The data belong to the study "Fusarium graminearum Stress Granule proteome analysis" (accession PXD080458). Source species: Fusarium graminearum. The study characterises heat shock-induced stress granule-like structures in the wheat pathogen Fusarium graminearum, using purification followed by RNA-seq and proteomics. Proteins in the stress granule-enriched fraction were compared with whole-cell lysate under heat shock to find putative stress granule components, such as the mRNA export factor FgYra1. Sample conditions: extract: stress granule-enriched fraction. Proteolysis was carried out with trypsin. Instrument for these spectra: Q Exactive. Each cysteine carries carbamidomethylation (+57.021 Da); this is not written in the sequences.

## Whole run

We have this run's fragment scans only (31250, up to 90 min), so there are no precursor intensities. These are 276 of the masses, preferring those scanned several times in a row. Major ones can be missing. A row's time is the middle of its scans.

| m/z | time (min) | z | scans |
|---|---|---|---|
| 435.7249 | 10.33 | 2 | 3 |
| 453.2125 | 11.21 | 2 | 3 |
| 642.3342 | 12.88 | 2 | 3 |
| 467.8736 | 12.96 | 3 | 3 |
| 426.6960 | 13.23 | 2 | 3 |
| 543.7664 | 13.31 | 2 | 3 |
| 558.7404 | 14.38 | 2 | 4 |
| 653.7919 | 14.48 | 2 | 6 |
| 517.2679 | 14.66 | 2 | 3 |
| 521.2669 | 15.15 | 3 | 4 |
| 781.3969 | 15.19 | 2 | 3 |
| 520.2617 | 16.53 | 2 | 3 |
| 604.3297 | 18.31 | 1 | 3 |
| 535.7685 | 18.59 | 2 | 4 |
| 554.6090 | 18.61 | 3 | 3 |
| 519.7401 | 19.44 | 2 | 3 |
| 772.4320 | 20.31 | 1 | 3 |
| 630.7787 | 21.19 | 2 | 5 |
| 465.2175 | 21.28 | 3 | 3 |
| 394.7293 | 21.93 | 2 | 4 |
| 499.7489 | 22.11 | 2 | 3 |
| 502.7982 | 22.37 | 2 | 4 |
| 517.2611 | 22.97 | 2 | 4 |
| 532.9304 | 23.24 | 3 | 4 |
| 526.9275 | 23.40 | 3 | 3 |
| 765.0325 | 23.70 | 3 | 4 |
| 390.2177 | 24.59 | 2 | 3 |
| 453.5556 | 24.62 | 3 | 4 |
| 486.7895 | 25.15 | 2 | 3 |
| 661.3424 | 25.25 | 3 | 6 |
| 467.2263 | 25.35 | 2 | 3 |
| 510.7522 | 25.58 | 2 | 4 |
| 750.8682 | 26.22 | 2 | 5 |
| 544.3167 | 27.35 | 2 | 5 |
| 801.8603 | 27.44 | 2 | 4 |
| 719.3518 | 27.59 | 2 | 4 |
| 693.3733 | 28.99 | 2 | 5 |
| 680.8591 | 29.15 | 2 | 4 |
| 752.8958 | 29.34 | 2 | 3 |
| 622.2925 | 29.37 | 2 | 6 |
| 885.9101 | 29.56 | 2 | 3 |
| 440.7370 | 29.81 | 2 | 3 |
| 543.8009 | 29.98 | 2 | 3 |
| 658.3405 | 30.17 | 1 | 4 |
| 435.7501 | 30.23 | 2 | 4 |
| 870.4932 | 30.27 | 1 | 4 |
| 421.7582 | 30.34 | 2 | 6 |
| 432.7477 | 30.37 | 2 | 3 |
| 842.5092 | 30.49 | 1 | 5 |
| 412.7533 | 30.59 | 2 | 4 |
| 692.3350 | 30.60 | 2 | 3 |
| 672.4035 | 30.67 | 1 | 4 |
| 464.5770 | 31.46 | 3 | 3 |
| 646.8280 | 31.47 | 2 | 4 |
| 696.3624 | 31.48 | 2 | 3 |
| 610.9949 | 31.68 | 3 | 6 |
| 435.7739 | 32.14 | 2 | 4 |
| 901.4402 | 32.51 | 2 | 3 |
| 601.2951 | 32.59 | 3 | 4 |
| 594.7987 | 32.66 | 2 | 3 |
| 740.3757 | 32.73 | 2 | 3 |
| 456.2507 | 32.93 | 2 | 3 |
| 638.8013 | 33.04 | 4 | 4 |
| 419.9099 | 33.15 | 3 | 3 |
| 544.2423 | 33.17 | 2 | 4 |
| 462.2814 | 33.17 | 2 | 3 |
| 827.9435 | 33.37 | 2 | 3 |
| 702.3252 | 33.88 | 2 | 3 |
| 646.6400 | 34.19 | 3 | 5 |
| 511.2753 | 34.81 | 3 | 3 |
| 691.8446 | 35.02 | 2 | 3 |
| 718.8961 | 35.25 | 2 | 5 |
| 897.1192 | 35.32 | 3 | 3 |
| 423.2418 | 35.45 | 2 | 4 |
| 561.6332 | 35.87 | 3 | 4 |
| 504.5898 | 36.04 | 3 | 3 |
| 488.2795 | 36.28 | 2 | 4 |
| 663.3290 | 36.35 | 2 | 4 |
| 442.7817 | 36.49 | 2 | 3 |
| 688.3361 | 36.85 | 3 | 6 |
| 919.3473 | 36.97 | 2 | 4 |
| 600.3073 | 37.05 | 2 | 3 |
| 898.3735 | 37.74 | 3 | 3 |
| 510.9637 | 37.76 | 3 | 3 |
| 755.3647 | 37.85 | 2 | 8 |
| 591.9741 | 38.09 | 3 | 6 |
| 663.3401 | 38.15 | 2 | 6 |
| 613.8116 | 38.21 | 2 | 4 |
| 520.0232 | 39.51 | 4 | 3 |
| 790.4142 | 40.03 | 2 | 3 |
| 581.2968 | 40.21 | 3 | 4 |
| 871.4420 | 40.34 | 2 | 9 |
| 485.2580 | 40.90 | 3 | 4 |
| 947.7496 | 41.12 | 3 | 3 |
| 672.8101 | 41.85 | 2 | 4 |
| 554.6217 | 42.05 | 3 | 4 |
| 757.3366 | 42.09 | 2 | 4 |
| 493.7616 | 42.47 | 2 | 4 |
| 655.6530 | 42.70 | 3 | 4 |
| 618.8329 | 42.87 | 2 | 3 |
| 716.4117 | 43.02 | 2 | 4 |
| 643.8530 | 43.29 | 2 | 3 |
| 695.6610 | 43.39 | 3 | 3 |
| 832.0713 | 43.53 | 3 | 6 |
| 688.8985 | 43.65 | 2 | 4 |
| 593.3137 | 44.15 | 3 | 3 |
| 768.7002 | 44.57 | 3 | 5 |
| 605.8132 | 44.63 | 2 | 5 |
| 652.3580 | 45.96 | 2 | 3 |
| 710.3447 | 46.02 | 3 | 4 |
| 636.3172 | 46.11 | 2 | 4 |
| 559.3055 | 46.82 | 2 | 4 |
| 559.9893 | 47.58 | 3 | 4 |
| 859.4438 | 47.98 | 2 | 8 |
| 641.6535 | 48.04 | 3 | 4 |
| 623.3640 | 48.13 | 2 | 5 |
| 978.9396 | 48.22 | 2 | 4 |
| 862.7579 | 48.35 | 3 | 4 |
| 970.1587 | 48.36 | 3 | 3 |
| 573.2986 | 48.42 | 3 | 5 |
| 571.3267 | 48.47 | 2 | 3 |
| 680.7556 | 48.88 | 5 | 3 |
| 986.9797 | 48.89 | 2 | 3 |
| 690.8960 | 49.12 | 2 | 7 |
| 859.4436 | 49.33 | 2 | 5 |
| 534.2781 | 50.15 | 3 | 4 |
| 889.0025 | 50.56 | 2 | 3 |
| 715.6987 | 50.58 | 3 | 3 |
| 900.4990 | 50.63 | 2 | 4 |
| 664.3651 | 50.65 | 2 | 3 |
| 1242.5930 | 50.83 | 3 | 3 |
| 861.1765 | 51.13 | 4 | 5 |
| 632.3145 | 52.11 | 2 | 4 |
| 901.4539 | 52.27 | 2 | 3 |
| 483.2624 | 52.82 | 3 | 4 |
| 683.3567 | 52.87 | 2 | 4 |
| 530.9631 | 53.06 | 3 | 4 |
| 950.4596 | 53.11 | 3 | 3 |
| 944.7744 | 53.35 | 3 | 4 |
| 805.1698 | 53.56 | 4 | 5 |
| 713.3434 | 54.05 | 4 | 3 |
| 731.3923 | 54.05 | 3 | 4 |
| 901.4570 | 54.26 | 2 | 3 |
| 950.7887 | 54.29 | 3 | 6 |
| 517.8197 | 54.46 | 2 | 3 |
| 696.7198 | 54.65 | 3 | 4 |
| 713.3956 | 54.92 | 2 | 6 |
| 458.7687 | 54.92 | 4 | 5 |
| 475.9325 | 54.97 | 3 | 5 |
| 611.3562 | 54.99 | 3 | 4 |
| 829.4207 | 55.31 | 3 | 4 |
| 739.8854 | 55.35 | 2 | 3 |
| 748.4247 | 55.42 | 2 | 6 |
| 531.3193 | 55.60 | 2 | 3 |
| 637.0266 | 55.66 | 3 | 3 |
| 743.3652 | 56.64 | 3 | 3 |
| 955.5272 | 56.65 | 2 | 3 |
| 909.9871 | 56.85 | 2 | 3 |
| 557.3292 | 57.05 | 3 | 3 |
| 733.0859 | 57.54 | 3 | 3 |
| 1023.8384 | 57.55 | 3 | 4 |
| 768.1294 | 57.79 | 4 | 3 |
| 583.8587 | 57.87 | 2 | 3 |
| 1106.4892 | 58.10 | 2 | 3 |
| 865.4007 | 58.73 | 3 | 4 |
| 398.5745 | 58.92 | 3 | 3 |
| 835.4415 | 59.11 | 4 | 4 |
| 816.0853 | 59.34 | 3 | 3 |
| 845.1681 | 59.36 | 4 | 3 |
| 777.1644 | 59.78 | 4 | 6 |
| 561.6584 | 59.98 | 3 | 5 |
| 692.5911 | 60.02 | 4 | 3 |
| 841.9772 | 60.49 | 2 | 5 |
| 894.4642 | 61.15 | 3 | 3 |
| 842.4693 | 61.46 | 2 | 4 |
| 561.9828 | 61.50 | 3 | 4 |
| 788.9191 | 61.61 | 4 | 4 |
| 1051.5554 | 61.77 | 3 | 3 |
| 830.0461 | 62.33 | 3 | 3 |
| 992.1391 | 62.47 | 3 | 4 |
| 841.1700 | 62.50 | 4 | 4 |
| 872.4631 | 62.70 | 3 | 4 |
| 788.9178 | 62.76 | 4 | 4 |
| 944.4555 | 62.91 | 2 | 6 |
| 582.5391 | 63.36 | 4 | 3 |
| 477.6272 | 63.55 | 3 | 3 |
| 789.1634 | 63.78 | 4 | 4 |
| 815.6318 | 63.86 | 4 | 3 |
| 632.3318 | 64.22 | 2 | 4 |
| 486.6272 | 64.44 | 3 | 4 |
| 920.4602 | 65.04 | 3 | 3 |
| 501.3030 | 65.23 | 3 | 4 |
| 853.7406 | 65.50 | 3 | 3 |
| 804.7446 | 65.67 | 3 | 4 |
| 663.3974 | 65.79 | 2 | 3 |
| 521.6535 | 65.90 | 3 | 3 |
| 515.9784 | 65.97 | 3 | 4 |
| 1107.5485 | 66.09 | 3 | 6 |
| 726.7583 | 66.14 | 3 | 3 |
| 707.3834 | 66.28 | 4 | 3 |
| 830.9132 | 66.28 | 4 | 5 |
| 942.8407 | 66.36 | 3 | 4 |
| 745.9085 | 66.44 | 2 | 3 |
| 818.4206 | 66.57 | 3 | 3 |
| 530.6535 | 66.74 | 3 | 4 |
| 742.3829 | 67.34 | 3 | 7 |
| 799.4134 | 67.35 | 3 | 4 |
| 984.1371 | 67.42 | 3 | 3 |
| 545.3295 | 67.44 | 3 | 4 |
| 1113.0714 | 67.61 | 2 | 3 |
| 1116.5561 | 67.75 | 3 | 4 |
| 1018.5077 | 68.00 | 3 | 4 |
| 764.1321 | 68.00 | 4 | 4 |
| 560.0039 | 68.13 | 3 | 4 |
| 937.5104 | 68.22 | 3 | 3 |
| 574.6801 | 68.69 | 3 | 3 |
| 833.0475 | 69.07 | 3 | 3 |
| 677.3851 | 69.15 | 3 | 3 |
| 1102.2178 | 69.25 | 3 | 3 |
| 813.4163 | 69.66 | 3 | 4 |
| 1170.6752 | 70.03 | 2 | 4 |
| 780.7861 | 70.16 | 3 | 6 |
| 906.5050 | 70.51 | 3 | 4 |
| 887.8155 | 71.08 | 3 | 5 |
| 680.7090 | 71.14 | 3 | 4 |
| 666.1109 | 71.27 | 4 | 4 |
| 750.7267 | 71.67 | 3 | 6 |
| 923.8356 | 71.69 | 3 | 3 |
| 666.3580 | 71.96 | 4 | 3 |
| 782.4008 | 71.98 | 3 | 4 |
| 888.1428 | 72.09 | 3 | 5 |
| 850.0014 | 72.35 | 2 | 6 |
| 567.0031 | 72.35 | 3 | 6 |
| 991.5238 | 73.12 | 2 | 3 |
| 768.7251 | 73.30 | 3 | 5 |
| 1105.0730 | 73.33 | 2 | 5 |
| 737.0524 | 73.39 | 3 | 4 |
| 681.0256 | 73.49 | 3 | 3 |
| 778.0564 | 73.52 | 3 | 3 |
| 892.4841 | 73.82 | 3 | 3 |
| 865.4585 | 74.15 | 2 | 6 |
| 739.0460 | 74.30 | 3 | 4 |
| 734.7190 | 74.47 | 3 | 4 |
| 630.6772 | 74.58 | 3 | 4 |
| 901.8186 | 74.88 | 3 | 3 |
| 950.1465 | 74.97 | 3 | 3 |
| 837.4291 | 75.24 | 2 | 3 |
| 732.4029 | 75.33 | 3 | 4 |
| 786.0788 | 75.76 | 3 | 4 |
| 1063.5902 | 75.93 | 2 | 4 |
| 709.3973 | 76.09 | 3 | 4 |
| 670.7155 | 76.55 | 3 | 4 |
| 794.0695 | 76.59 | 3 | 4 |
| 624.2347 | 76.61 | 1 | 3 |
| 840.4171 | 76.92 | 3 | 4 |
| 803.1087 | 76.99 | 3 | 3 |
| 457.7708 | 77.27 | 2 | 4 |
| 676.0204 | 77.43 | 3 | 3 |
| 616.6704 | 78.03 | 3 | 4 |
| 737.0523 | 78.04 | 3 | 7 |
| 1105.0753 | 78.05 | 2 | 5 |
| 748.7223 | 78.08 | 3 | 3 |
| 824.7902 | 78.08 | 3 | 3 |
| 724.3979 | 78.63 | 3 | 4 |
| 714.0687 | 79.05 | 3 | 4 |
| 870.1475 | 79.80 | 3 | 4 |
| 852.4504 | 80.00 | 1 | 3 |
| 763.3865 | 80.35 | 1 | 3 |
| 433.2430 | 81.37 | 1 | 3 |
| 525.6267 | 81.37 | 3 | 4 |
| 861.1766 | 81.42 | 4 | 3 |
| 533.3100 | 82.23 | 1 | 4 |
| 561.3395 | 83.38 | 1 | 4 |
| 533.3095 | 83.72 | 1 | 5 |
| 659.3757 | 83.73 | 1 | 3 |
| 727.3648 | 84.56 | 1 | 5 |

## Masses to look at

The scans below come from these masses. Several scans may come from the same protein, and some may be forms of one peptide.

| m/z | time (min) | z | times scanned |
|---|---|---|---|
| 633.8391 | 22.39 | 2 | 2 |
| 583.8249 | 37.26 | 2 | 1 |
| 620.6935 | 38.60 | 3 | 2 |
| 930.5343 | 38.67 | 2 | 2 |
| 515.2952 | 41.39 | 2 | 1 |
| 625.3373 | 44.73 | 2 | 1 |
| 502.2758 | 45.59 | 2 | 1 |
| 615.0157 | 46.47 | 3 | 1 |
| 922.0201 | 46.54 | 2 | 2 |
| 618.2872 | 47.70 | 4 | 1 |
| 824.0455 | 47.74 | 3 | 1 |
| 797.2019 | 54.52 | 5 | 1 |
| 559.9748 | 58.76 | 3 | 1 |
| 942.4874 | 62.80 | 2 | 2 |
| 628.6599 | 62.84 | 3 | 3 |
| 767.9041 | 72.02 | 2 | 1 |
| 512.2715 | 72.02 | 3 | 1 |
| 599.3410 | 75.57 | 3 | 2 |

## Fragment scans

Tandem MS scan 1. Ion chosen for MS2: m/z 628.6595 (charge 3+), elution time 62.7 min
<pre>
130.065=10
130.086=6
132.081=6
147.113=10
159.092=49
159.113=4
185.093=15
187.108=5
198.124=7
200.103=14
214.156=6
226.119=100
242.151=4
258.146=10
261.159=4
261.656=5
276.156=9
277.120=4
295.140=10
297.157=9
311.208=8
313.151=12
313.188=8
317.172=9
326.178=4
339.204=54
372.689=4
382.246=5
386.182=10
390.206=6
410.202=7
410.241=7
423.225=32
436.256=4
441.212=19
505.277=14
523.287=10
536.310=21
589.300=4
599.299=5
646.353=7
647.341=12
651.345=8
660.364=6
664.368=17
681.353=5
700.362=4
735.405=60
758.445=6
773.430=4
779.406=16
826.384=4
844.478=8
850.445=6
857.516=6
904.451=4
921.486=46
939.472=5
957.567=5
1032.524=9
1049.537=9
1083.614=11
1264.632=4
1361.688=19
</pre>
Candidate: (+42.01)-AAPQIPSQQWAQIFEK (99%)
Peak identities: y1-NH3 130.086 | y1 147.113 | imm W 159.092 | b2 185.093 | int PQ-CO 198.124 | int AQ 200.103 | int QI-CO 214.156 | int PQ 226.119 | int QI 242.151 | y2-H2O 258.146 | int IF 261.159 | y2 276.156 | int FE 277.120 | int PSQ-H2O 295.140 | int APQ 297.157 | int PSQ 313.151 | int AQI 313.188 | int PQI 339.204 | int QWA 386.182 | int IFE 390.206 | b4 410.202 | int APQI 410.241 | y3 423.225 | int PQIP 436.256 | int PSQQ 441.212 | b5-H2O 505.277 | b5 523.287 | y4 536.310 | y9++ 589.300 | y5-H2O 646.353 | y5-NH3 647.341 | int PQIPSQ 651.345 | y5 664.368 | y11++ 681.353 | y6 735.405 | y14++ 850.445 | y7-NH3 904.451 | y7 921.486 | y8-NH3 1032.524 | y8 1049.537 | y10 1264.632 | y11 1361.688

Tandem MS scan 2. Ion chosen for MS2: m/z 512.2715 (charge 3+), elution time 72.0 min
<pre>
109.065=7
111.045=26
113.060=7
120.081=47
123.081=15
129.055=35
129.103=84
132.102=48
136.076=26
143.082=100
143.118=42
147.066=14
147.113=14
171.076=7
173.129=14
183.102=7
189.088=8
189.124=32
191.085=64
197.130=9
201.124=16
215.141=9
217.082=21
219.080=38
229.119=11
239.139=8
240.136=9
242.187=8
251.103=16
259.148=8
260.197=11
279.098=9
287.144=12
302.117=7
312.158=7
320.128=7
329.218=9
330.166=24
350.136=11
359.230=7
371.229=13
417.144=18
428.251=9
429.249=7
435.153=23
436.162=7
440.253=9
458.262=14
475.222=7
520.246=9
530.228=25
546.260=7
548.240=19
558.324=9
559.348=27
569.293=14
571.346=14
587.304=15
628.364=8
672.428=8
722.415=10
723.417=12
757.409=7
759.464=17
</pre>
Candidate: SMTDLVESLKEIGI (99%)
Peak identities: y1 132.102 | y2 189.124 | a2 191.085 | b2 219.080 | b3-H2O 302.117 | int TDL-H2O 312.158 | b3 320.128 | int SLK 329.218 | int TDL 330.166 | y7-H2O++ 371.229 | b4-H2O 417.144 | int KEIG 428.251 | b4 435.153 | int ESLK 458.262 | a5 520.246 | b5-H2O 530.228 | b5 548.240 | y5 559.348 | y6 672.428 | y7 759.464

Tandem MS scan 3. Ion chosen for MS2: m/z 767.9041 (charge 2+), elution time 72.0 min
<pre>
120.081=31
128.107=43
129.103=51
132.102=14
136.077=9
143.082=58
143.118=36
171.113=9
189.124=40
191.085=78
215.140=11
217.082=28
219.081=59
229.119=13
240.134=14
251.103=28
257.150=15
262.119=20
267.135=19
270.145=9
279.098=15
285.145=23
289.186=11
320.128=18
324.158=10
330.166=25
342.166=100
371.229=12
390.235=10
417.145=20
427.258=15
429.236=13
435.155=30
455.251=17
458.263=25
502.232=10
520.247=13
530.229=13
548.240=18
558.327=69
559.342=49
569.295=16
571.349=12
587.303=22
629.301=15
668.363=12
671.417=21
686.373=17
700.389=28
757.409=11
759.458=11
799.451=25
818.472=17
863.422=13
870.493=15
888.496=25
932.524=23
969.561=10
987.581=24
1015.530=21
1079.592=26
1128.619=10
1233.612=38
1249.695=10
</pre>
Same neutral mass as scan 2, in a different charge state and at about the same time. Shared peaks include scan 2's b2, b3, b4, b5, y1, y2, y5 and y7.
Candidate: SMTDLVESLKEIGI (99%)
Peak identities: y1 132.102 | y2-H2O 171.113 | y2 189.124 | a2 191.085 | b2 219.081 | b3 320.128 | int TDL 330.166 | y7-H2O++ 371.229 | b4-H2O 417.145 | int TDLV 429.236 | b4 435.155 | int ESLK 458.263 | a5 520.247 | b5-H2O 530.229 | b5 548.240 | y5 559.342 | b6-H2O 629.301 | y7 759.458 | y8-H2O 870.493 | y8 888.496 | y9-H2O 969.561 | y9 987.581 | b11 1233.612

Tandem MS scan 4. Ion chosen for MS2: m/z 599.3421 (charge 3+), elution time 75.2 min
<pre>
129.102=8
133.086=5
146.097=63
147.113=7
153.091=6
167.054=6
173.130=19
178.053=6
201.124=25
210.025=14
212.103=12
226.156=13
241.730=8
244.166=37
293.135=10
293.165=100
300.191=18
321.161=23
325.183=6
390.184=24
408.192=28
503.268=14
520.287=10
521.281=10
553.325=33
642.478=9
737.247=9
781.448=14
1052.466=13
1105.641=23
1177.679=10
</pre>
Candidate: unknown

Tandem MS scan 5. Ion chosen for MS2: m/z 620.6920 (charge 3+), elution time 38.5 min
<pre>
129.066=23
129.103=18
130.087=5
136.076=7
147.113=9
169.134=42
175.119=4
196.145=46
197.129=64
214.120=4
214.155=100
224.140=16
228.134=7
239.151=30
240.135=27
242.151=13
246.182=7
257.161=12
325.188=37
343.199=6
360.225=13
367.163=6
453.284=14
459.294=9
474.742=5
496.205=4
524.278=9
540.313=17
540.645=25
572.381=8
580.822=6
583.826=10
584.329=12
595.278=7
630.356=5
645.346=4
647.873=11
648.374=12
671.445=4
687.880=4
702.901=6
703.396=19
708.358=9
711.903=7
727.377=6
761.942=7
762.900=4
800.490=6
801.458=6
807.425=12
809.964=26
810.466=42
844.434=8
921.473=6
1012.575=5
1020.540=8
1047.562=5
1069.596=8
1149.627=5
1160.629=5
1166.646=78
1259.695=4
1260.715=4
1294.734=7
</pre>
Candidate: QIPVQKPGPDEVLVNVK (99%)
Peak identities: y1-H2O 129.103 | y1-NH3 130.087 | y1 147.113 | int PV-CO 169.134 | int PV 197.129 | int VN 214.120 | a2 214.155 | b2-H2O 224.140 | int VQ 228.134 | b2 242.151 | y2 246.182 | int QK 257.161 | int PVQ 325.188 | y3-NH3 343.199 | y3 360.225 | int PGPD 367.163 | int PVQK 453.284 | y4 459.294 | int PGPDE 496.205 | y15+++ 540.313 | y15+++ 13C 540.645 | y5 572.381 | y11++ 583.826 | y11++ 13C 584.329 | int PGPDEV 595.278 | y12++ 647.873 | y12++ 13C 648.374 | y6 671.445 | y13-H2O++ 702.901 | y13-NH3++ 703.396 | y13++ 711.903 | y7 800.490 | y15-NH3++ 801.458 | y15++ 809.964 | y15++ 13C 810.466 | y9 1012.575 | y10 1069.596 | y11-NH3 1149.627 | y11 1166.646 | y12 1294.734

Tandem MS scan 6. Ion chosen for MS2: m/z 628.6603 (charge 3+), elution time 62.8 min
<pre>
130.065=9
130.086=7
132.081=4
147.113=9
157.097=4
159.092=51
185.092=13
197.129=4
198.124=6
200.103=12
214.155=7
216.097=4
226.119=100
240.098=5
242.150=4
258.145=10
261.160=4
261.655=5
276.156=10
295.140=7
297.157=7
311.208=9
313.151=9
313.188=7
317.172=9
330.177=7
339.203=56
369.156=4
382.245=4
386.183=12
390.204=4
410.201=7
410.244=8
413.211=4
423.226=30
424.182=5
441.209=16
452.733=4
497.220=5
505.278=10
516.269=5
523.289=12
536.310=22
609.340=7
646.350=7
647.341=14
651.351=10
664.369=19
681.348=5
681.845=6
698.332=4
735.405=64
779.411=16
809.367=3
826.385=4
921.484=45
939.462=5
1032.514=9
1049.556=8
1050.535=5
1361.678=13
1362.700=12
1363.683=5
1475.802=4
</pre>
Same precursor as scan 1 and at about the same time. The peaks in common include scan 1's y2, y3, y4, y5, y6, y7, y11 and y11++.
Candidate: (+42.01)-AAPQIPSQQWAQIFEK (99%)
Peak identities: y1-NH3 130.086 | y1 147.113 | a2 157.097 | imm W 159.092 | b2 185.092 | int PQ-CO 198.124 | int AQ 200.103 | int QI-CO 214.155 | int SQ 216.097 | int PQ 226.119 | int QI 242.150 | y2-H2O 258.145 | int IF 261.160 | y2 276.156 | int PSQ-H2O 295.140 | int APQ 297.157 | int PSQ 313.151 | int AQI 313.188 | int PQI 339.203 | int QWA 386.183 | int IFE 390.204 | b4 410.201 | int APQI 410.244 | y3 423.226 | int PSQQ 441.209 | y7-NH3++ 452.733 | b5-H2O 505.278 | y8-H2O++ 516.269 | b5 523.289 | y4 536.310 | y5-NH3 647.341 | int PQIPSQ 651.351 | y5 664.369 | y11++ 681.348 | y11++ 13C 681.845 | int PSQQWA 698.332 | y6 735.405 | y7 921.484 | y8-NH3 1032.514 | y11 1361.678

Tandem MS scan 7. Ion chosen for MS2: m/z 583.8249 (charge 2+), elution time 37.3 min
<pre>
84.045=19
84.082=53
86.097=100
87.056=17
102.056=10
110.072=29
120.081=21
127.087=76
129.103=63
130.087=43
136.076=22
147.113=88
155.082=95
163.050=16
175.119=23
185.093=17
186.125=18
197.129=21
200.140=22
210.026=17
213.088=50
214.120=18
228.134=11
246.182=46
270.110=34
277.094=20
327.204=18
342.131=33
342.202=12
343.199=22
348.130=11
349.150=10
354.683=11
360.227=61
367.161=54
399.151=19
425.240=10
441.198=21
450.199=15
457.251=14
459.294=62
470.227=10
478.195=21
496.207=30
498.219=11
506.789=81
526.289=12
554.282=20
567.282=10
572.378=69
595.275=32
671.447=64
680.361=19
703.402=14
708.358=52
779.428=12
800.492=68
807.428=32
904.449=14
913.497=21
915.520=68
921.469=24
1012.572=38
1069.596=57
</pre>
Relative to scan 5, the neutral mass is about 693.42 Da lighter. Shared peaks include scan 5's y2, y3, y4, y5, y6, y7, y9 and y10.
Candidate: PGPDEVLVNVK (99%)
Peak identities: imm E-H2O 84.045 | imm K-NH3 84.082 | imm L/I 86.097 | imm N 87.056 | imm E 102.056 | a2 127.087 | y1-H2O 129.103 | y1-NH3 130.087 | y1 147.113 | b2 155.082 | int PD-CO 185.093 | int VN-CO 186.125 | int PD 213.088 | int VN 214.120 | y2 246.182 | int GPD 270.110 | int LVN 327.204 | int PDE 342.131 | int EVL 342.202 | y3-NH3 343.199 | b4-H2O 349.150 | y3 360.227 | b4 367.161 | int GPDE 399.151 | int PDEV 441.198 | y4 459.294 | b5-H2O 478.195 | b5 496.207 | y9++ 506.789 | y10-H2O++ 526.289 | int PDEVL 554.282 | a6 567.282 | y5 572.378 | b6 595.275 | y6 671.447 | a7 680.361 | b7 708.358 | a8 779.428 | y7 800.492 | b8 807.428 | b9-NH3 904.449 | y8 915.520 | b9 921.469 | y9 1012.572 | y10 1069.596

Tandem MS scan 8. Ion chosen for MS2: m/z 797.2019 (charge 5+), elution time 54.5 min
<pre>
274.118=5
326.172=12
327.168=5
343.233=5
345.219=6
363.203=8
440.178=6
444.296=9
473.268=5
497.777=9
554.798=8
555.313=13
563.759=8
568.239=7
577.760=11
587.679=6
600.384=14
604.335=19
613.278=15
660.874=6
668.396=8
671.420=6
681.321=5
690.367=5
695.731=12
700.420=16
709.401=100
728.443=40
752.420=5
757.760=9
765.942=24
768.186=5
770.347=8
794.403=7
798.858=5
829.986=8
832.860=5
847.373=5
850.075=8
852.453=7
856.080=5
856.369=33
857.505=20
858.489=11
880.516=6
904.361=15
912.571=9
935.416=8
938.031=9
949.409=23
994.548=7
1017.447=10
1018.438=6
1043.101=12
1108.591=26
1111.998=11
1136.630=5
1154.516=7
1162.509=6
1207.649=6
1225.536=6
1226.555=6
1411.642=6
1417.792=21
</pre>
Candidate: FSGVCHTDLHAWQGDWPLDTKLPLVGGHEGAGVVVAR (99%)
Peak identities: b3-H2O 274.118 | int PLD 326.172 | int TKL 343.233 | y3 345.219 | y4 444.296 | y15+++ 473.268 | y10++ 497.777 | y12++ 554.798 | int PLDTK 555.313 | b10++ 577.760 | y6 600.384 | y13++ 604.335 | b11++ 613.278 | y14++ 660.874 | int PLDTKL 668.396 | y7 671.420 | y21+++ 695.731 | y15++ 709.401 | y8 728.443 | y22+++ 757.760 | y16++ 765.942 | b13++ 770.347 | b14++ 798.858 | y17++ 829.986 | b15-H2O++ 847.373 | b15++ 856.369 | y18++ 880.516 | b8 904.361 | y19++ 938.031 | b16++ 949.409 | y10 994.548 | b9 1017.447 | y21++ 1043.101 | y12 1108.591 | b19++ 1111.998 | b10 1154.516 | b20++ 1162.509 | y13 1207.649 | b11 1225.536 | b21++ 1226.555 | b12 1411.642 | y15 1417.792

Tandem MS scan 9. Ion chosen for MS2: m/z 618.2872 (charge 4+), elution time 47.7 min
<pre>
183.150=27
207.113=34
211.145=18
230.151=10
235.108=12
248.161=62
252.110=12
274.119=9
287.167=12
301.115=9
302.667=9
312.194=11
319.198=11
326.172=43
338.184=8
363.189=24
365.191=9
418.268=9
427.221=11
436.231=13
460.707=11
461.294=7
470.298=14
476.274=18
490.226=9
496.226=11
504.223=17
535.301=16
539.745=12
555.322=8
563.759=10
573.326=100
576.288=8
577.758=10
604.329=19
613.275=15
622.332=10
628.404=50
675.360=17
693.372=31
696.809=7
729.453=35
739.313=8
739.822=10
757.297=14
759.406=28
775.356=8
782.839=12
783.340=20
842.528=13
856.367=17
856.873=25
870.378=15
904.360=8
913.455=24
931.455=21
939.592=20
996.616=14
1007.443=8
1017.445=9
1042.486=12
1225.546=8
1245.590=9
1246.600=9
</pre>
Compared with scan 8, the neutral mass is about 1511.85 Da lighter. Recurring here: that scan's b8, b9, b10++, b11, b11++ and b15++. Moved by the same mass, divided by the ion's charge: scan 8's y21++ to 287.167 (y5++ here).
Candidate: FSGVCHTDLHAWQGDWPLDTK (99%)
Peak identities: int PL-CO 183.150 | a2 207.113 | int PL 211.145 | y2-H2O 230.151 | b2 235.108 | y2 248.161 | b3-H2O 274.119 | y5++ 287.167 | int QGD 301.115 | int PLD 326.172 | y3 363.189 | int PLDT 427.221 | y4 476.274 | y5 573.326 | b10++ 577.758 | b11++ 613.275 | y6 759.406 | b15++ 856.367 | b15++ 13C 856.873 | b8 904.360 | y8 931.455 | b9 1017.445 | y9-NH3 1042.486 | b11 1225.546 | y10 1245.590 | y10 13C 1246.600
Probable second peptide in the scan: HNIAVSAYGPLTPIVTAK, 3+, precursor 618.02. Ions: b2 252.110 | y3 319.198 | b3 365.191 | y4 418.268 | b4 436.231 | b5 535.301 | b6 622.332 | y6 628.404 | b7 693.372 | y7 729.453 | b9 913.455 | y9 939.592 | y10 996.616

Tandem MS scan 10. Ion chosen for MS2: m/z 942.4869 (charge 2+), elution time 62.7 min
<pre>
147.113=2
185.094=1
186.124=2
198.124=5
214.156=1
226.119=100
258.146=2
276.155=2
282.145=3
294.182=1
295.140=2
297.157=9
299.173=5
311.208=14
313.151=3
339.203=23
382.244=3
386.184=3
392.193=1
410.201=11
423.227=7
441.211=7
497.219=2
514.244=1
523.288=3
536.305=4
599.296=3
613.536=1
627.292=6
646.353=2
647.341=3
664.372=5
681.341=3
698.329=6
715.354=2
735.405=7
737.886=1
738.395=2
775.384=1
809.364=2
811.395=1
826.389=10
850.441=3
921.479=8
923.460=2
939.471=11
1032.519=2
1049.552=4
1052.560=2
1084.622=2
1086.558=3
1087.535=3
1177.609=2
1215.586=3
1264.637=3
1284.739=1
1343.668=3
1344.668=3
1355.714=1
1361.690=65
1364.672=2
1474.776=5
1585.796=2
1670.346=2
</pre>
Same neutral mass as scan 6, at another charge and at about the same time. Shared peaks include that scan's y2, y3, y4, y5, y6, y7, y11 and y11++.
Candidate: (+42.01)-AAPQIPSQQWAQIFEK (99%)
Peak identities: y1 147.113 | b2 185.094 | y2-H2O 258.146 | y2 276.155 | b3 282.145 | int PSQ-H2O 295.140 | int APQ 297.157 | int PSQ 313.151 | int PQI 339.203 | int QWA 386.184 | b4-H2O 392.193 | b4 410.201 | y3 423.227 | int PSQQ 441.211 | int QQWA 514.244 | b5 523.288 | y4 536.305 | int PSQQW 627.292 | y5-H2O 646.353 | y5-NH3 647.341 | y5 664.372 | y11++ 681.341 | int PSQQWA 698.329 | y6 735.405 | y12++ 737.886 | y14++ 850.441 | y7 921.479 | y8-NH3 1032.519 | y8 1049.552 | y9 1177.609 | y10 1264.637 | y11-H2O 1343.668 | y11-NH3 1344.668 | y11 1361.690 | y12 1474.776 | y13-NH3 1585.796

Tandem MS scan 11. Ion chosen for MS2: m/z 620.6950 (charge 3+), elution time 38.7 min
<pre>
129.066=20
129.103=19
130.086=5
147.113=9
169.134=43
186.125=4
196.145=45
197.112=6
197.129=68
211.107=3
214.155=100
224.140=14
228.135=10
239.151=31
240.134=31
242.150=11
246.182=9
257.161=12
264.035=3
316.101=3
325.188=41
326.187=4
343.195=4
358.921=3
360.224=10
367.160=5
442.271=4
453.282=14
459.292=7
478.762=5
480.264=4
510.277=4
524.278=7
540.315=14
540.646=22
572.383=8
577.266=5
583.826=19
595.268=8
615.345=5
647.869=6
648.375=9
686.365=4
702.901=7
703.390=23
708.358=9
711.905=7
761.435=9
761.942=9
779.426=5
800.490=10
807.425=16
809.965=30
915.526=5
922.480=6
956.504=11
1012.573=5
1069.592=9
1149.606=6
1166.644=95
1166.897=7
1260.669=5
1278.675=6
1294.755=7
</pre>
Same precursor as scan 5 and at about the same time. Shared peaks include scan 5's y10, y11, y11++, y12, y12++, y13++, y15++ and y15+++.
Candidate: QIPVQKPGPDEVLVNVK (90%)
Peak identities: y1-H2O 129.103 | y1-NH3 130.086 | y1 147.113 | int PV-CO 169.134 | int PV 197.129 | a2 214.155 | b2-H2O 224.140 | int VQ 228.135 | b2 242.150 | y2 246.182 | int QK 257.161 | int PVQ 325.188 | y3-NH3 343.195 | y3 360.224 | int PGPD 367.160 | y4-NH3 442.271 | int PVQK 453.282 | y4 459.292 | y15+++ 540.315 | y15+++ 13C 540.646 | y5 572.383 | y11++ 583.826 | y12++ 647.869 | y12++ 13C 648.375 | y13-H2O++ 702.901 | y13-NH3++ 703.390 | y13++ 711.905 | y14++ 761.435 | y14++ 13C 761.942 | y7 800.490 | y15++ 809.965 | y8 915.526 | y9 1012.573 | y10 1069.592 | y11-NH3 1149.606 | y11 1166.644 | y12 1294.755

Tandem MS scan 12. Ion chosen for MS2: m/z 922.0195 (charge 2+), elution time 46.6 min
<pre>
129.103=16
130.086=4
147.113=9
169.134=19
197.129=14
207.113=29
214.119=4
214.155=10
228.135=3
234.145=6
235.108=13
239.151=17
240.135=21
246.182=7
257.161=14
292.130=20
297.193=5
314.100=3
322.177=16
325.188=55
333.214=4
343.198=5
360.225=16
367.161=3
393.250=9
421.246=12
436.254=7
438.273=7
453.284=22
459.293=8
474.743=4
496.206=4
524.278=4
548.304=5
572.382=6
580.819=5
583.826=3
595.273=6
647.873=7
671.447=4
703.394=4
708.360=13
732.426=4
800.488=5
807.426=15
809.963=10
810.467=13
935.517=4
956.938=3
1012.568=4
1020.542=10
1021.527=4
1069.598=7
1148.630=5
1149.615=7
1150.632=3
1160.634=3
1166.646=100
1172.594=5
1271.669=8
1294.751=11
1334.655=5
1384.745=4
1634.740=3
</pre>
Compared with scan 5, the neutral mass is about 17.03 Da lighter. Recurring here: that scan's y7, y9, y10, y11, y11++, y12, y12++ and y15++.
Candidate: (-17.03)-QIPVQKPGPDEVLVNVK (99%)
Peak identities: y1-H2O 129.103 | y1-NH3 130.086 | y1 147.113 | a2 197.129 | b2-H2O 207.113 | int VN 214.119 | int VQ 228.135 | y2 246.182 | int QK 257.161 | b3 322.177 | int PVQ 325.188 | y3-NH3 343.198 | y3 360.225 | int PGPD 367.161 | a4 393.250 | b4 421.246 | int IPVQ 438.273 | int PVQK 453.284 | y4 459.293 | int PGPDE 496.206 | y5 572.382 | y11++ 583.826 | int PGPDEV 595.273 | y12++ 647.873 | y6 671.447 | y13-NH3++ 703.394 | y7 800.488 | y15++ 809.963 | y15++ 13C 810.467 | y9 1012.568 | y10 1069.598 | y11-H2O 1148.630 | y11-NH3 1149.615 | y11 1166.646 | b11 1172.594 | b12 1271.669 | y12 1294.751 | b13 1384.745

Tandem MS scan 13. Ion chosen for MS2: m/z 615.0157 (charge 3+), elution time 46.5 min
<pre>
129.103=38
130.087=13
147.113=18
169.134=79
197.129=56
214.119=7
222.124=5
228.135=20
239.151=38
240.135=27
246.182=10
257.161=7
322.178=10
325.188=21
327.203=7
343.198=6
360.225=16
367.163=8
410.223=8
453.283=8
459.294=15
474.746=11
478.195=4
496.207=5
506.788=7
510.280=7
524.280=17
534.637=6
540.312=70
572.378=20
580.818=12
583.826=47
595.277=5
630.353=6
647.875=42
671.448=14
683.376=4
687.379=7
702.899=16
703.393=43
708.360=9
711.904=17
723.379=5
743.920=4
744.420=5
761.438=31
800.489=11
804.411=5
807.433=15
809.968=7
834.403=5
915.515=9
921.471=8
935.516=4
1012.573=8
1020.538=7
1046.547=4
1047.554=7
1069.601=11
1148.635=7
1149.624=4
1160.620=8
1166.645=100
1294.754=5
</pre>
Same neutral mass as scan 12, at another charge and at about the same time. Recurring here: scan 12's y6, y7, y9, y10, y11, y11++, y12++ and y15++.
Candidate: (-17.03)-QIPVQKPGPDEVLVNVK (99%)
Peak identities: y1-H2O 129.103 | y1-NH3 130.087 | y1 147.113 | a2 197.129 | int VN 214.119 | int VQ 228.135 | y2 246.182 | int QK 257.161 | b3 322.178 | int PVQ 325.188 | int LVN 327.203 | y3-NH3 343.198 | y3 360.225 | int PGPD 367.163 | int PVQK 453.283 | y4 459.294 | int PGPDE 496.207 | y9++ 506.788 | y15+++ 540.312 | y5 572.378 | y11++ 583.826 | int PGPDEV 595.277 | y12++ 647.875 | y6 671.448 | y13-H2O++ 702.899 | y13-NH3++ 703.393 | y13++ 711.904 | y14++ 761.438 | y7 800.489 | y15++ 809.968 | y8 915.515 | y9 1012.573 | y10 1069.601 | y11-H2O 1148.635 | y11-NH3 1149.624 | y11 1166.645

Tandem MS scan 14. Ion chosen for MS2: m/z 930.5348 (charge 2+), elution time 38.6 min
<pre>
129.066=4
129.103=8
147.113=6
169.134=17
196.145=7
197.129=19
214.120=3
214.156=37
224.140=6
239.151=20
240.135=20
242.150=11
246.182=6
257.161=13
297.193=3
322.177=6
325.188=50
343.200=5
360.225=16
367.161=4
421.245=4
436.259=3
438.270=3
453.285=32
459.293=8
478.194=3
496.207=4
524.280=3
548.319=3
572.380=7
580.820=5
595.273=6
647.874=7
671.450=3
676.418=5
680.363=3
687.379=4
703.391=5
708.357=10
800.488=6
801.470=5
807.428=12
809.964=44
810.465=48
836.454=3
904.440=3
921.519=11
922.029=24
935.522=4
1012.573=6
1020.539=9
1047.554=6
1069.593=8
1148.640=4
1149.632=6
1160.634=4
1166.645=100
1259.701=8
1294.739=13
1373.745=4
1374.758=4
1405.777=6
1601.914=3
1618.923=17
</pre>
Same neutral mass as scan 5, in a different charge state and at about the same time. Shared peaks include that scan's y6, y7, y9, y10, y11, y12, y12++ and y15++.
Candidate: QIPVQKPGPDEVLVNVK (99%)
Peak identities: y1-H2O 129.103 | y1 147.113 | int PV-CO 169.134 | int PV 197.129 | int VN 214.120 | a2 214.156 | b2-H2O 224.140 | b2 242.150 | y2 246.182 | int QK 257.161 | b3-NH3 322.177 | int PVQ 325.188 | y3-NH3 343.200 | y3 360.225 | int PGPD 367.161 | b4-NH3 421.245 | b4 438.270 | int PVQK 453.285 | y4 459.293 | int PGPDE 496.207 | b5-H2O 548.319 | y5 572.380 | int PGPDEV 595.273 | y12++ 647.874 | y6 671.450 | b6-H2O 676.418 | y13-NH3++ 703.391 | y7 800.488 | y15++ 809.964 | y15++ 13C 810.465 | precursor-NH3++ 922.029 | y9 1012.573 | y10 1069.593 | y11-H2O 1148.640 | y11 1166.645 | y12 1294.739 | y13-NH3 1405.777 | y15 1618.923

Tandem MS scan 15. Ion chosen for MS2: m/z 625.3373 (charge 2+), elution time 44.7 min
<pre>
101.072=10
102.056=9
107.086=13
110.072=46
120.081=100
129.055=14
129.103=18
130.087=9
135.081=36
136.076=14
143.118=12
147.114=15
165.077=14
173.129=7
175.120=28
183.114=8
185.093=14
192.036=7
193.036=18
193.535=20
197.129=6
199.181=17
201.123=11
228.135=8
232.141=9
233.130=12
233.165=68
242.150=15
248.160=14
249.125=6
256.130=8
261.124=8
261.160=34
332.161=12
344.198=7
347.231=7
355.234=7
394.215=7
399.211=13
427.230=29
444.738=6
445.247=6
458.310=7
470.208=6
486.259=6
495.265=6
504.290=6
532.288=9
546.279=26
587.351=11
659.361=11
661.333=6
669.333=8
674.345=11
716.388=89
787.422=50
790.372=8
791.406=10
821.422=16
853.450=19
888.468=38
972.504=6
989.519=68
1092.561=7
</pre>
Candidate: LFTTAGLFSHR (99%)
Peak identities: imm H 110.072 | imm F 120.081 | y1 175.120 | a2 233.165 | int AGL 242.150 | int FT 249.125 | b2 261.160 | b3-H2O 344.198 | y7++ 394.215 | y3 399.211 | y8++ 444.738 | b4-H2O 445.247 | y9-H2O++ 486.259 | y9++ 495.265 | y4 546.279 | y5 659.361 | y6 716.388 | y7 787.422 | y8 888.468 | y9 989.519

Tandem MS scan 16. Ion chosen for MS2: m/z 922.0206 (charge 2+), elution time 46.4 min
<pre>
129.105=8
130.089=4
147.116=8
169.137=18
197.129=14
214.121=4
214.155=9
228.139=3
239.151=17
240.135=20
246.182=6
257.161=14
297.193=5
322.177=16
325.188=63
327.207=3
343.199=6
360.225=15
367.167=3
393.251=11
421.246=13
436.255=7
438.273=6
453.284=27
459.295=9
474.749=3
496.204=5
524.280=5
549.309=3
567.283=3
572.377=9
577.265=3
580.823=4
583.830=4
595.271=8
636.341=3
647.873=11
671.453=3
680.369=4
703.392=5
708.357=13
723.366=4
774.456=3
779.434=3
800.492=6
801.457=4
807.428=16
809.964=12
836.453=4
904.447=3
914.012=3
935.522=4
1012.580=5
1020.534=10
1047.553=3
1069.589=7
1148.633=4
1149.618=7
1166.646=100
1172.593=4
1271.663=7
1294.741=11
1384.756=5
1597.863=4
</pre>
The same neutral mass as scan 13, at another charge and at about the same time. The peaks in common include that scan's y6, y7, y9, y10, y11, y11++, y12++ and y15++.
Candidate: (-17.03)-QIPVQKPGPDEVLVNVK (99%)
Peak identities: y1 147.116 | a2 197.129 | int VN 214.121 | y2 246.182 | int QK 257.161 | b3 322.177 | int PVQ 325.188 | y3-NH3 343.199 | y3 360.225 | a4 393.251 | b4 421.246 | int IPVQ 438.273 | int PVQK 453.284 | y4 459.295 | int PGPDE 496.204 | b5 549.309 | y5 572.377 | y11++ 583.830 | int PGPDEV 595.271 | b12++ 636.341 | y12++ 647.873 | y6 671.453 | y13-NH3++ 703.392 | b7 774.456 | y7 800.492 | y15-NH3++ 801.457 | y15++ 809.964 | y9 1012.580 | y10 1069.589 | y11-H2O 1148.633 | y11-NH3 1149.618 | y11 1166.646 | b11 1172.593 | b12 1271.663 | y12 1294.741 | b13 1384.756 | b15 1597.863

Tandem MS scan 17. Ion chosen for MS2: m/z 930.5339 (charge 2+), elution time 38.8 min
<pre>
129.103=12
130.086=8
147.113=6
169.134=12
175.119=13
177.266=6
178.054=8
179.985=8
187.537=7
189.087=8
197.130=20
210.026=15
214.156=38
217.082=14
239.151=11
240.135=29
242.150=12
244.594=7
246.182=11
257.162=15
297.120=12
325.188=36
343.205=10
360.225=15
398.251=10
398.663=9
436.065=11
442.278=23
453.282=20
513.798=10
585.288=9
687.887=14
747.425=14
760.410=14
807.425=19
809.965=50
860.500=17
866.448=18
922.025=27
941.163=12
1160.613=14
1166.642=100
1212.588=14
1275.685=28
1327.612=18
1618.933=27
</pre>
Same neutral mass as scan 5, in a different charge state and at about the same time. The peaks in common include scan 5's b2, y1, y2, y3, y11 and y15++.
Candidate: QIPVQKPGPDEVLVNVK (90%)
Peak identities: y1-H2O 129.103 | y1-NH3 130.086 | y1 147.113 | a2 214.156 | b2 242.150 | y2 246.182 | int PVQ 325.188 | y3 360.225 | int PVQK 453.282 | y15++ 809.965 | precursor-NH3++ 922.025 | y11 1166.642 | y15 1618.933

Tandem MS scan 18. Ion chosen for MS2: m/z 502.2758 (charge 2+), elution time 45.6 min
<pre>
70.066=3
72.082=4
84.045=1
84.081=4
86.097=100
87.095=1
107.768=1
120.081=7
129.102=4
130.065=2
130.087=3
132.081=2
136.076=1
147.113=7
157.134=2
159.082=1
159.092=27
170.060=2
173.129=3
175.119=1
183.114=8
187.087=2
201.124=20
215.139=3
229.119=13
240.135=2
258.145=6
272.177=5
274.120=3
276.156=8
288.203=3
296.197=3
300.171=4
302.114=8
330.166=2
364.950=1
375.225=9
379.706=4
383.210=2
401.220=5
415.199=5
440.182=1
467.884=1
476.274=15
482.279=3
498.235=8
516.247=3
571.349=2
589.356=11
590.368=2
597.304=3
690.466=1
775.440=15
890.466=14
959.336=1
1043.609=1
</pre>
Candidate: IDWLTVEK (99%)
Peak identities: imm V 72.082 | imm E-H2O 84.045 | imm K-NH3 84.081 | imm L/I 86.097 | y1-H2O 129.102 | y1-NH3 130.087 | y1 147.113 | imm W 159.092 | a2 201.124 | int LT 215.139 | b2 229.119 | y2-H2O 258.145 | int WL-CO 272.177 | int DW-CO 274.120 | y2 276.156 | int WL 300.171 | int DW 302.114 | int TVE 330.166 | y3 375.225 | y6-NH3++ 379.706 | int WLT-H2O 383.210 | int WLT 401.220 | b3 415.199 | y4 476.274 | int DWLT 516.247 | y5-H2O 571.349 | y5 589.356 | y6 775.440 | y7 890.466

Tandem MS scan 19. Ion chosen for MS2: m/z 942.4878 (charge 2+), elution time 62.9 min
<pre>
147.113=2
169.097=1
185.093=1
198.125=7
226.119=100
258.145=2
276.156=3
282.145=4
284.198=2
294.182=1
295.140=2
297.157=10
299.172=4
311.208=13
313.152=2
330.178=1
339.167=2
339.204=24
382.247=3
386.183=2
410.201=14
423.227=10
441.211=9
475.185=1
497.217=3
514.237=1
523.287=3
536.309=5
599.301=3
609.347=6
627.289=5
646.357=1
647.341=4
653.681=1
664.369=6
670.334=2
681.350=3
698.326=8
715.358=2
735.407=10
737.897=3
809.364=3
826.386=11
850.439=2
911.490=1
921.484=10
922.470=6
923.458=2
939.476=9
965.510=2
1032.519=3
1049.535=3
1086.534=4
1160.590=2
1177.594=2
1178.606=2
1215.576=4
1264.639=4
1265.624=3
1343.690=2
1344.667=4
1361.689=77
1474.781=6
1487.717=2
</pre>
Same precursor as scan 10 and at about the same time. The peaks in common include scan 10's y8, y9, y10, y11, y11++, y12, y12++ and y14++.
Candidate: (+42.01)-AAPQIPSQQWAQIFEK (99%)
Peak identities: y1 147.113 | int AP 169.097 | b2 185.093 | int PQ-CO 198.125 | int PQ 226.119 | y2-H2O 258.145 | y2 276.156 | b3 282.145 | int PSQ-H2O 295.140 | int APQ 297.157 | int PSQ 313.152 | int PQI 339.204 | int QWA 386.183 | b4 410.201 | y3 423.227 | int PSQQ 441.211 | b5 523.287 | y4 536.309 | int PSQQW 627.289 | y5-H2O 646.357 | y5-NH3 647.341 | y5 664.369 | y11++ 681.350 | int PSQQWA 698.326 | y6 735.407 | y12++ 737.897 | y14++ 850.439 | y7 921.484 | y8-NH3 1032.519 | y8 1049.535 | y9-NH3 1160.590 | y9 1177.594 | y9 13C 1178.606 | y10 1264.639 | y11-H2O 1343.690 | y11-NH3 1344.667 | y11 1361.689 | y12 1474.781

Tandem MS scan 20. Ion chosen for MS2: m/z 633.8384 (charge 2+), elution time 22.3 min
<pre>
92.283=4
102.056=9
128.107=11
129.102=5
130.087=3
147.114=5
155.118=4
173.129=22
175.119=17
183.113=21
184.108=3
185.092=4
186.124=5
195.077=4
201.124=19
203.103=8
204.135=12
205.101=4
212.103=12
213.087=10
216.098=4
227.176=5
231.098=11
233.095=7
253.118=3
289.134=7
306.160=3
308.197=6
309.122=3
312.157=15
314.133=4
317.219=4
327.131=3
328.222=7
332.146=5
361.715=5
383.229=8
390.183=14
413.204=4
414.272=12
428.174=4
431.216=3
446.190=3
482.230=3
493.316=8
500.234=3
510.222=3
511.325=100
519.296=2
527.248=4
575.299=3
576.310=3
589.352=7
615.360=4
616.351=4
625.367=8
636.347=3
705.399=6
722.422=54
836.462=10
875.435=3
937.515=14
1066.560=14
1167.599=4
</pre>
Candidate: not identified

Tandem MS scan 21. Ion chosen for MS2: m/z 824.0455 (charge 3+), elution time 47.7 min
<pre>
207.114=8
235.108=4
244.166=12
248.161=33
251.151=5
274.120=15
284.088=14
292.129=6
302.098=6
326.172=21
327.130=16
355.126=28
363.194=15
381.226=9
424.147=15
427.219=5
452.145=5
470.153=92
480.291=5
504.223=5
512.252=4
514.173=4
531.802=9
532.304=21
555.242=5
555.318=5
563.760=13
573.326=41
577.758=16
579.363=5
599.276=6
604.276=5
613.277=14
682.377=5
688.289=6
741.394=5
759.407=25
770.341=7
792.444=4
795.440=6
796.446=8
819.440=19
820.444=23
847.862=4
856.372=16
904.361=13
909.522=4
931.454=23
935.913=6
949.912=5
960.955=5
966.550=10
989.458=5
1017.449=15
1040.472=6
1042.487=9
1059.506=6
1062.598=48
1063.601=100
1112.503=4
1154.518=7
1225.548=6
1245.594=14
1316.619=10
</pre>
The same neutral mass as scan 9, at another charge and at about the same time. Shared peaks include scan 9's b11, b11++, b15++, y2, y5, y6, y8 and y10.
Candidate: FSGVCHTDLHAWQGDWPLDTK (99%)
Peak identities: a2 207.114 | b2 235.108 | y2 248.161 | b3-H2O 274.120 | b3 292.129 | int PLD 326.172 | int PLDT 427.219 | int DWPL 512.252 | int CHTD 514.173 | y5-H2O 555.318 | y5 573.326 | b10++ 577.758 | b11-H2O++ 604.276 | b11++ 613.277 | b6 688.289 | y6-H2O 741.394 | y6 759.407 | b13++ 770.341 | b15-NH3++ 847.862 | b15++ 856.372 | b8 904.361 | y8 931.454 | a9 989.458 | b9 1017.449 | y17++ 1040.472 | y9-NH3 1042.487 | y9 1059.506 | b10 1154.518 | b11 1225.548 | y10 1245.594 | y11 1316.619

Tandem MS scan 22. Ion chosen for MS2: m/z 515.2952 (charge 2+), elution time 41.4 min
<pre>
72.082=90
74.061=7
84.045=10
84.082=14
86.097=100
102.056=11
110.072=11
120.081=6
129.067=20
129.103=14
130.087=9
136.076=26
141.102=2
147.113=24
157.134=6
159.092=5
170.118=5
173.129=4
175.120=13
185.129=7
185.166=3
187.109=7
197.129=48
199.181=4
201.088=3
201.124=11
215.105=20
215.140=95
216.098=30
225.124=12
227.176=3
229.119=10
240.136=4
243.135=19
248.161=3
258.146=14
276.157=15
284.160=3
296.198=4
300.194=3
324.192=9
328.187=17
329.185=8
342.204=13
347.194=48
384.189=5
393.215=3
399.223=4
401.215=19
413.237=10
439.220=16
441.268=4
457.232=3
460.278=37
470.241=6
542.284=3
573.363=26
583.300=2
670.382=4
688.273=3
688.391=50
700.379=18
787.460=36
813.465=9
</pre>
Candidate: EIVDIIAEK (99%)
Peak identities: imm V 72.082 | imm E-H2O 84.045 | imm K-NH3 84.082 | imm L/I 86.097 | a1 102.056 | y1-H2O 129.103 | y1-NH3 130.087 | y1 147.113 | int IA-CO 157.134 | int IA 185.129 | int VD-CO 187.109 | int II-CO 199.181 | int AE 201.088 | int DI-CO 201.124 | int VD 215.105 | a2 215.140 | b2-H2O 225.124 | int II 227.176 | int DI 229.119 | b2 243.135 | y2-H2O 258.146 | y2 276.157 | b3-H2O 324.192 | int IVD 328.187 | y3-H2O 329.185 | b3 342.204 | y3 347.194 | b4-H2O 439.220 | b4 457.232 | y4 460.278 | y5 573.363 | y6-H2O 670.382 | y6 688.391 | y7 787.460

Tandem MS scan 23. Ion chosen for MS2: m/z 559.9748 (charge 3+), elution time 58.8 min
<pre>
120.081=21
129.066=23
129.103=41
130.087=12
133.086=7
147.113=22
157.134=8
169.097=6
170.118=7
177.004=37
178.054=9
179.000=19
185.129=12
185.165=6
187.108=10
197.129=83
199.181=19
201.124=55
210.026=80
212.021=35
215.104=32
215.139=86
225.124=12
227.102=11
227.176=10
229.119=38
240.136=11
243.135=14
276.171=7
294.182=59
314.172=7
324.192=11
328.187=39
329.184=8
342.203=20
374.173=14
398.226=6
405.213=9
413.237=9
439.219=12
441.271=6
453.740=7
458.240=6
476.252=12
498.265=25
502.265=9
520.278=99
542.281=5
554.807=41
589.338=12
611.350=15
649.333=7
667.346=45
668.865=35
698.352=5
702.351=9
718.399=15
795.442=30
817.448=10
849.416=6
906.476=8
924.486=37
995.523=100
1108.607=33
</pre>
Compared with scan 22, the neutral mass is about 648.33 Da heavier. Recurring here: scan 22's b2, b3 and y1. Shifted by that mass: that scan's y2 to 924.486 (y7 here), y3 to 995.523 (y8 here), y4 to 1108.607 (y9 here).
Candidate: EIVDIIAEKFPEFK (99%)
Peak identities: imm F 120.081 | y1-H2O 129.103 | y1-NH3 130.087 | y1 147.113 | int IA-CO 157.134 | int IA 185.129 | int VD-CO 187.108 | int II-CO 199.181 | int DI-CO 201.124 | int VD 215.104 | a2 215.139 | b2-H2O 225.124 | int PE 227.102 | int II 227.176 | int DI 229.119 | b2 243.135 | y2-H2O 276.171 | y2 294.182 | int IAE 314.172 | b3-H2O 324.192 | int IVD 328.187 | int AEK 329.184 | b3 342.203 | int FPE 374.173 | y6++ 398.226 | y3-H2O 405.213 | b4-H2O 439.219 | int IVDI 441.271 | y7-H2O++ 453.740 | int AEKF 476.252 | y8++ 498.265 | y4-H2O 502.265 | y4 520.278 | y9++ 554.807 | y10++ 611.350 | y5-H2O 649.333 | y5 667.346 | y11++ 668.865 | y12++ 718.399 | y6 795.442 | y7-H2O 906.476 | y7 924.486 | y8 995.523 | y9 1108.607

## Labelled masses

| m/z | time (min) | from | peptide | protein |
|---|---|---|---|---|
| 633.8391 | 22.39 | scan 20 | not assigned | - |
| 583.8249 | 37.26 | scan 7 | PGPDEVLVNVK | alcohol dehydrogenase (A0A2H3HJW1) |
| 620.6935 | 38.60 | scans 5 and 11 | QIPVQKPGPDEVLVNVK | alcohol dehydrogenase (A0A2H3HJW1) |
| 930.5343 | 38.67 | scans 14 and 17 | QIPVQKPGPDEVLVNVK | alcohol dehydrogenase (A0A2H3HJW1) |
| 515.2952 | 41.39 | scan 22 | EIVDIIAEK | Uncharacterized protein (A0A2H3GCX1) |
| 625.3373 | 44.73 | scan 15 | LFTTAGLFSHR | Uncharacterized protein (A0A2H3GCX1) |
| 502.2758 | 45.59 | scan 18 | IDWLTVEK | Uncharacterized protein (A0A2H3GCX1) |
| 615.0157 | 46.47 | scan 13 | (-17.03)-QIPVQKPGPDEVLVNVK | alcohol dehydrogenase (A0A2H3HJW1) |
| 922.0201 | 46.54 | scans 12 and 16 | (-17.03)-QIPVQKPGPDEVLVNVK | alcohol dehydrogenase (A0A2H3HJW1) |
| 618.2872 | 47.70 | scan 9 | FSGVCHTDLHAWQGDWPLDTK | alcohol dehydrogenase (A0A2H3HJW1) |
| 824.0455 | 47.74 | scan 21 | FSGVCHTDLHAWQGDWPLDTK | alcohol dehydrogenase (A0A2H3HJW1) |
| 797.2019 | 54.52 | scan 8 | FSGVCHTDLHAWQGDWPLDTKLPLVGGHEGAGVVVAR | alcohol dehydrogenase (A0A2H3HJW1) |
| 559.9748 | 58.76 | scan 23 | EIVDIIAEKFPEFK | Uncharacterized protein (A0A2H3GCX1) |
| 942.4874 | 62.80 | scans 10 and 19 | (+42.01)-AAPQIPSQQWAQIFEK | alcohol dehydrogenase (A0A2H3HJW1) |
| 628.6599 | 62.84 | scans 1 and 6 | (+42.01)-AAPQIPSQQWAQIFEK | alcohol dehydrogenase (A0A2H3HJW1) |
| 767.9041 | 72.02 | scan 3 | SMTDLVESLKEIGI | Uncharacterized protein (A0A2H3GCX1) |
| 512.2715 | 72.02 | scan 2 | SMTDLVESLKEIGI | Uncharacterized protein (A0A2H3GCX1) |
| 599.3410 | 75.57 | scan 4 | not assigned | - |

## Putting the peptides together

- Scans 1, 5, 6, 7, 8, 9, 10, 11, 12, 13, 14, 16, 17, 19 and 21: 5 peptides of alcohol dehydrogenase (FUG_LOCUS474722, A0A2H3HJW1, Gibberella zeae). These scans cover residues 2-17 and 26-79 of its 353 residues.
- Scans 2, 3, 15, 18, 22 and 23: 5 peptides of Uncharacterized protein (FUG_LOCUS289706, A0A2H3GCX1, Gibberella zeae). These scans cover residues 264-288 and 321-342 of its 342 residues.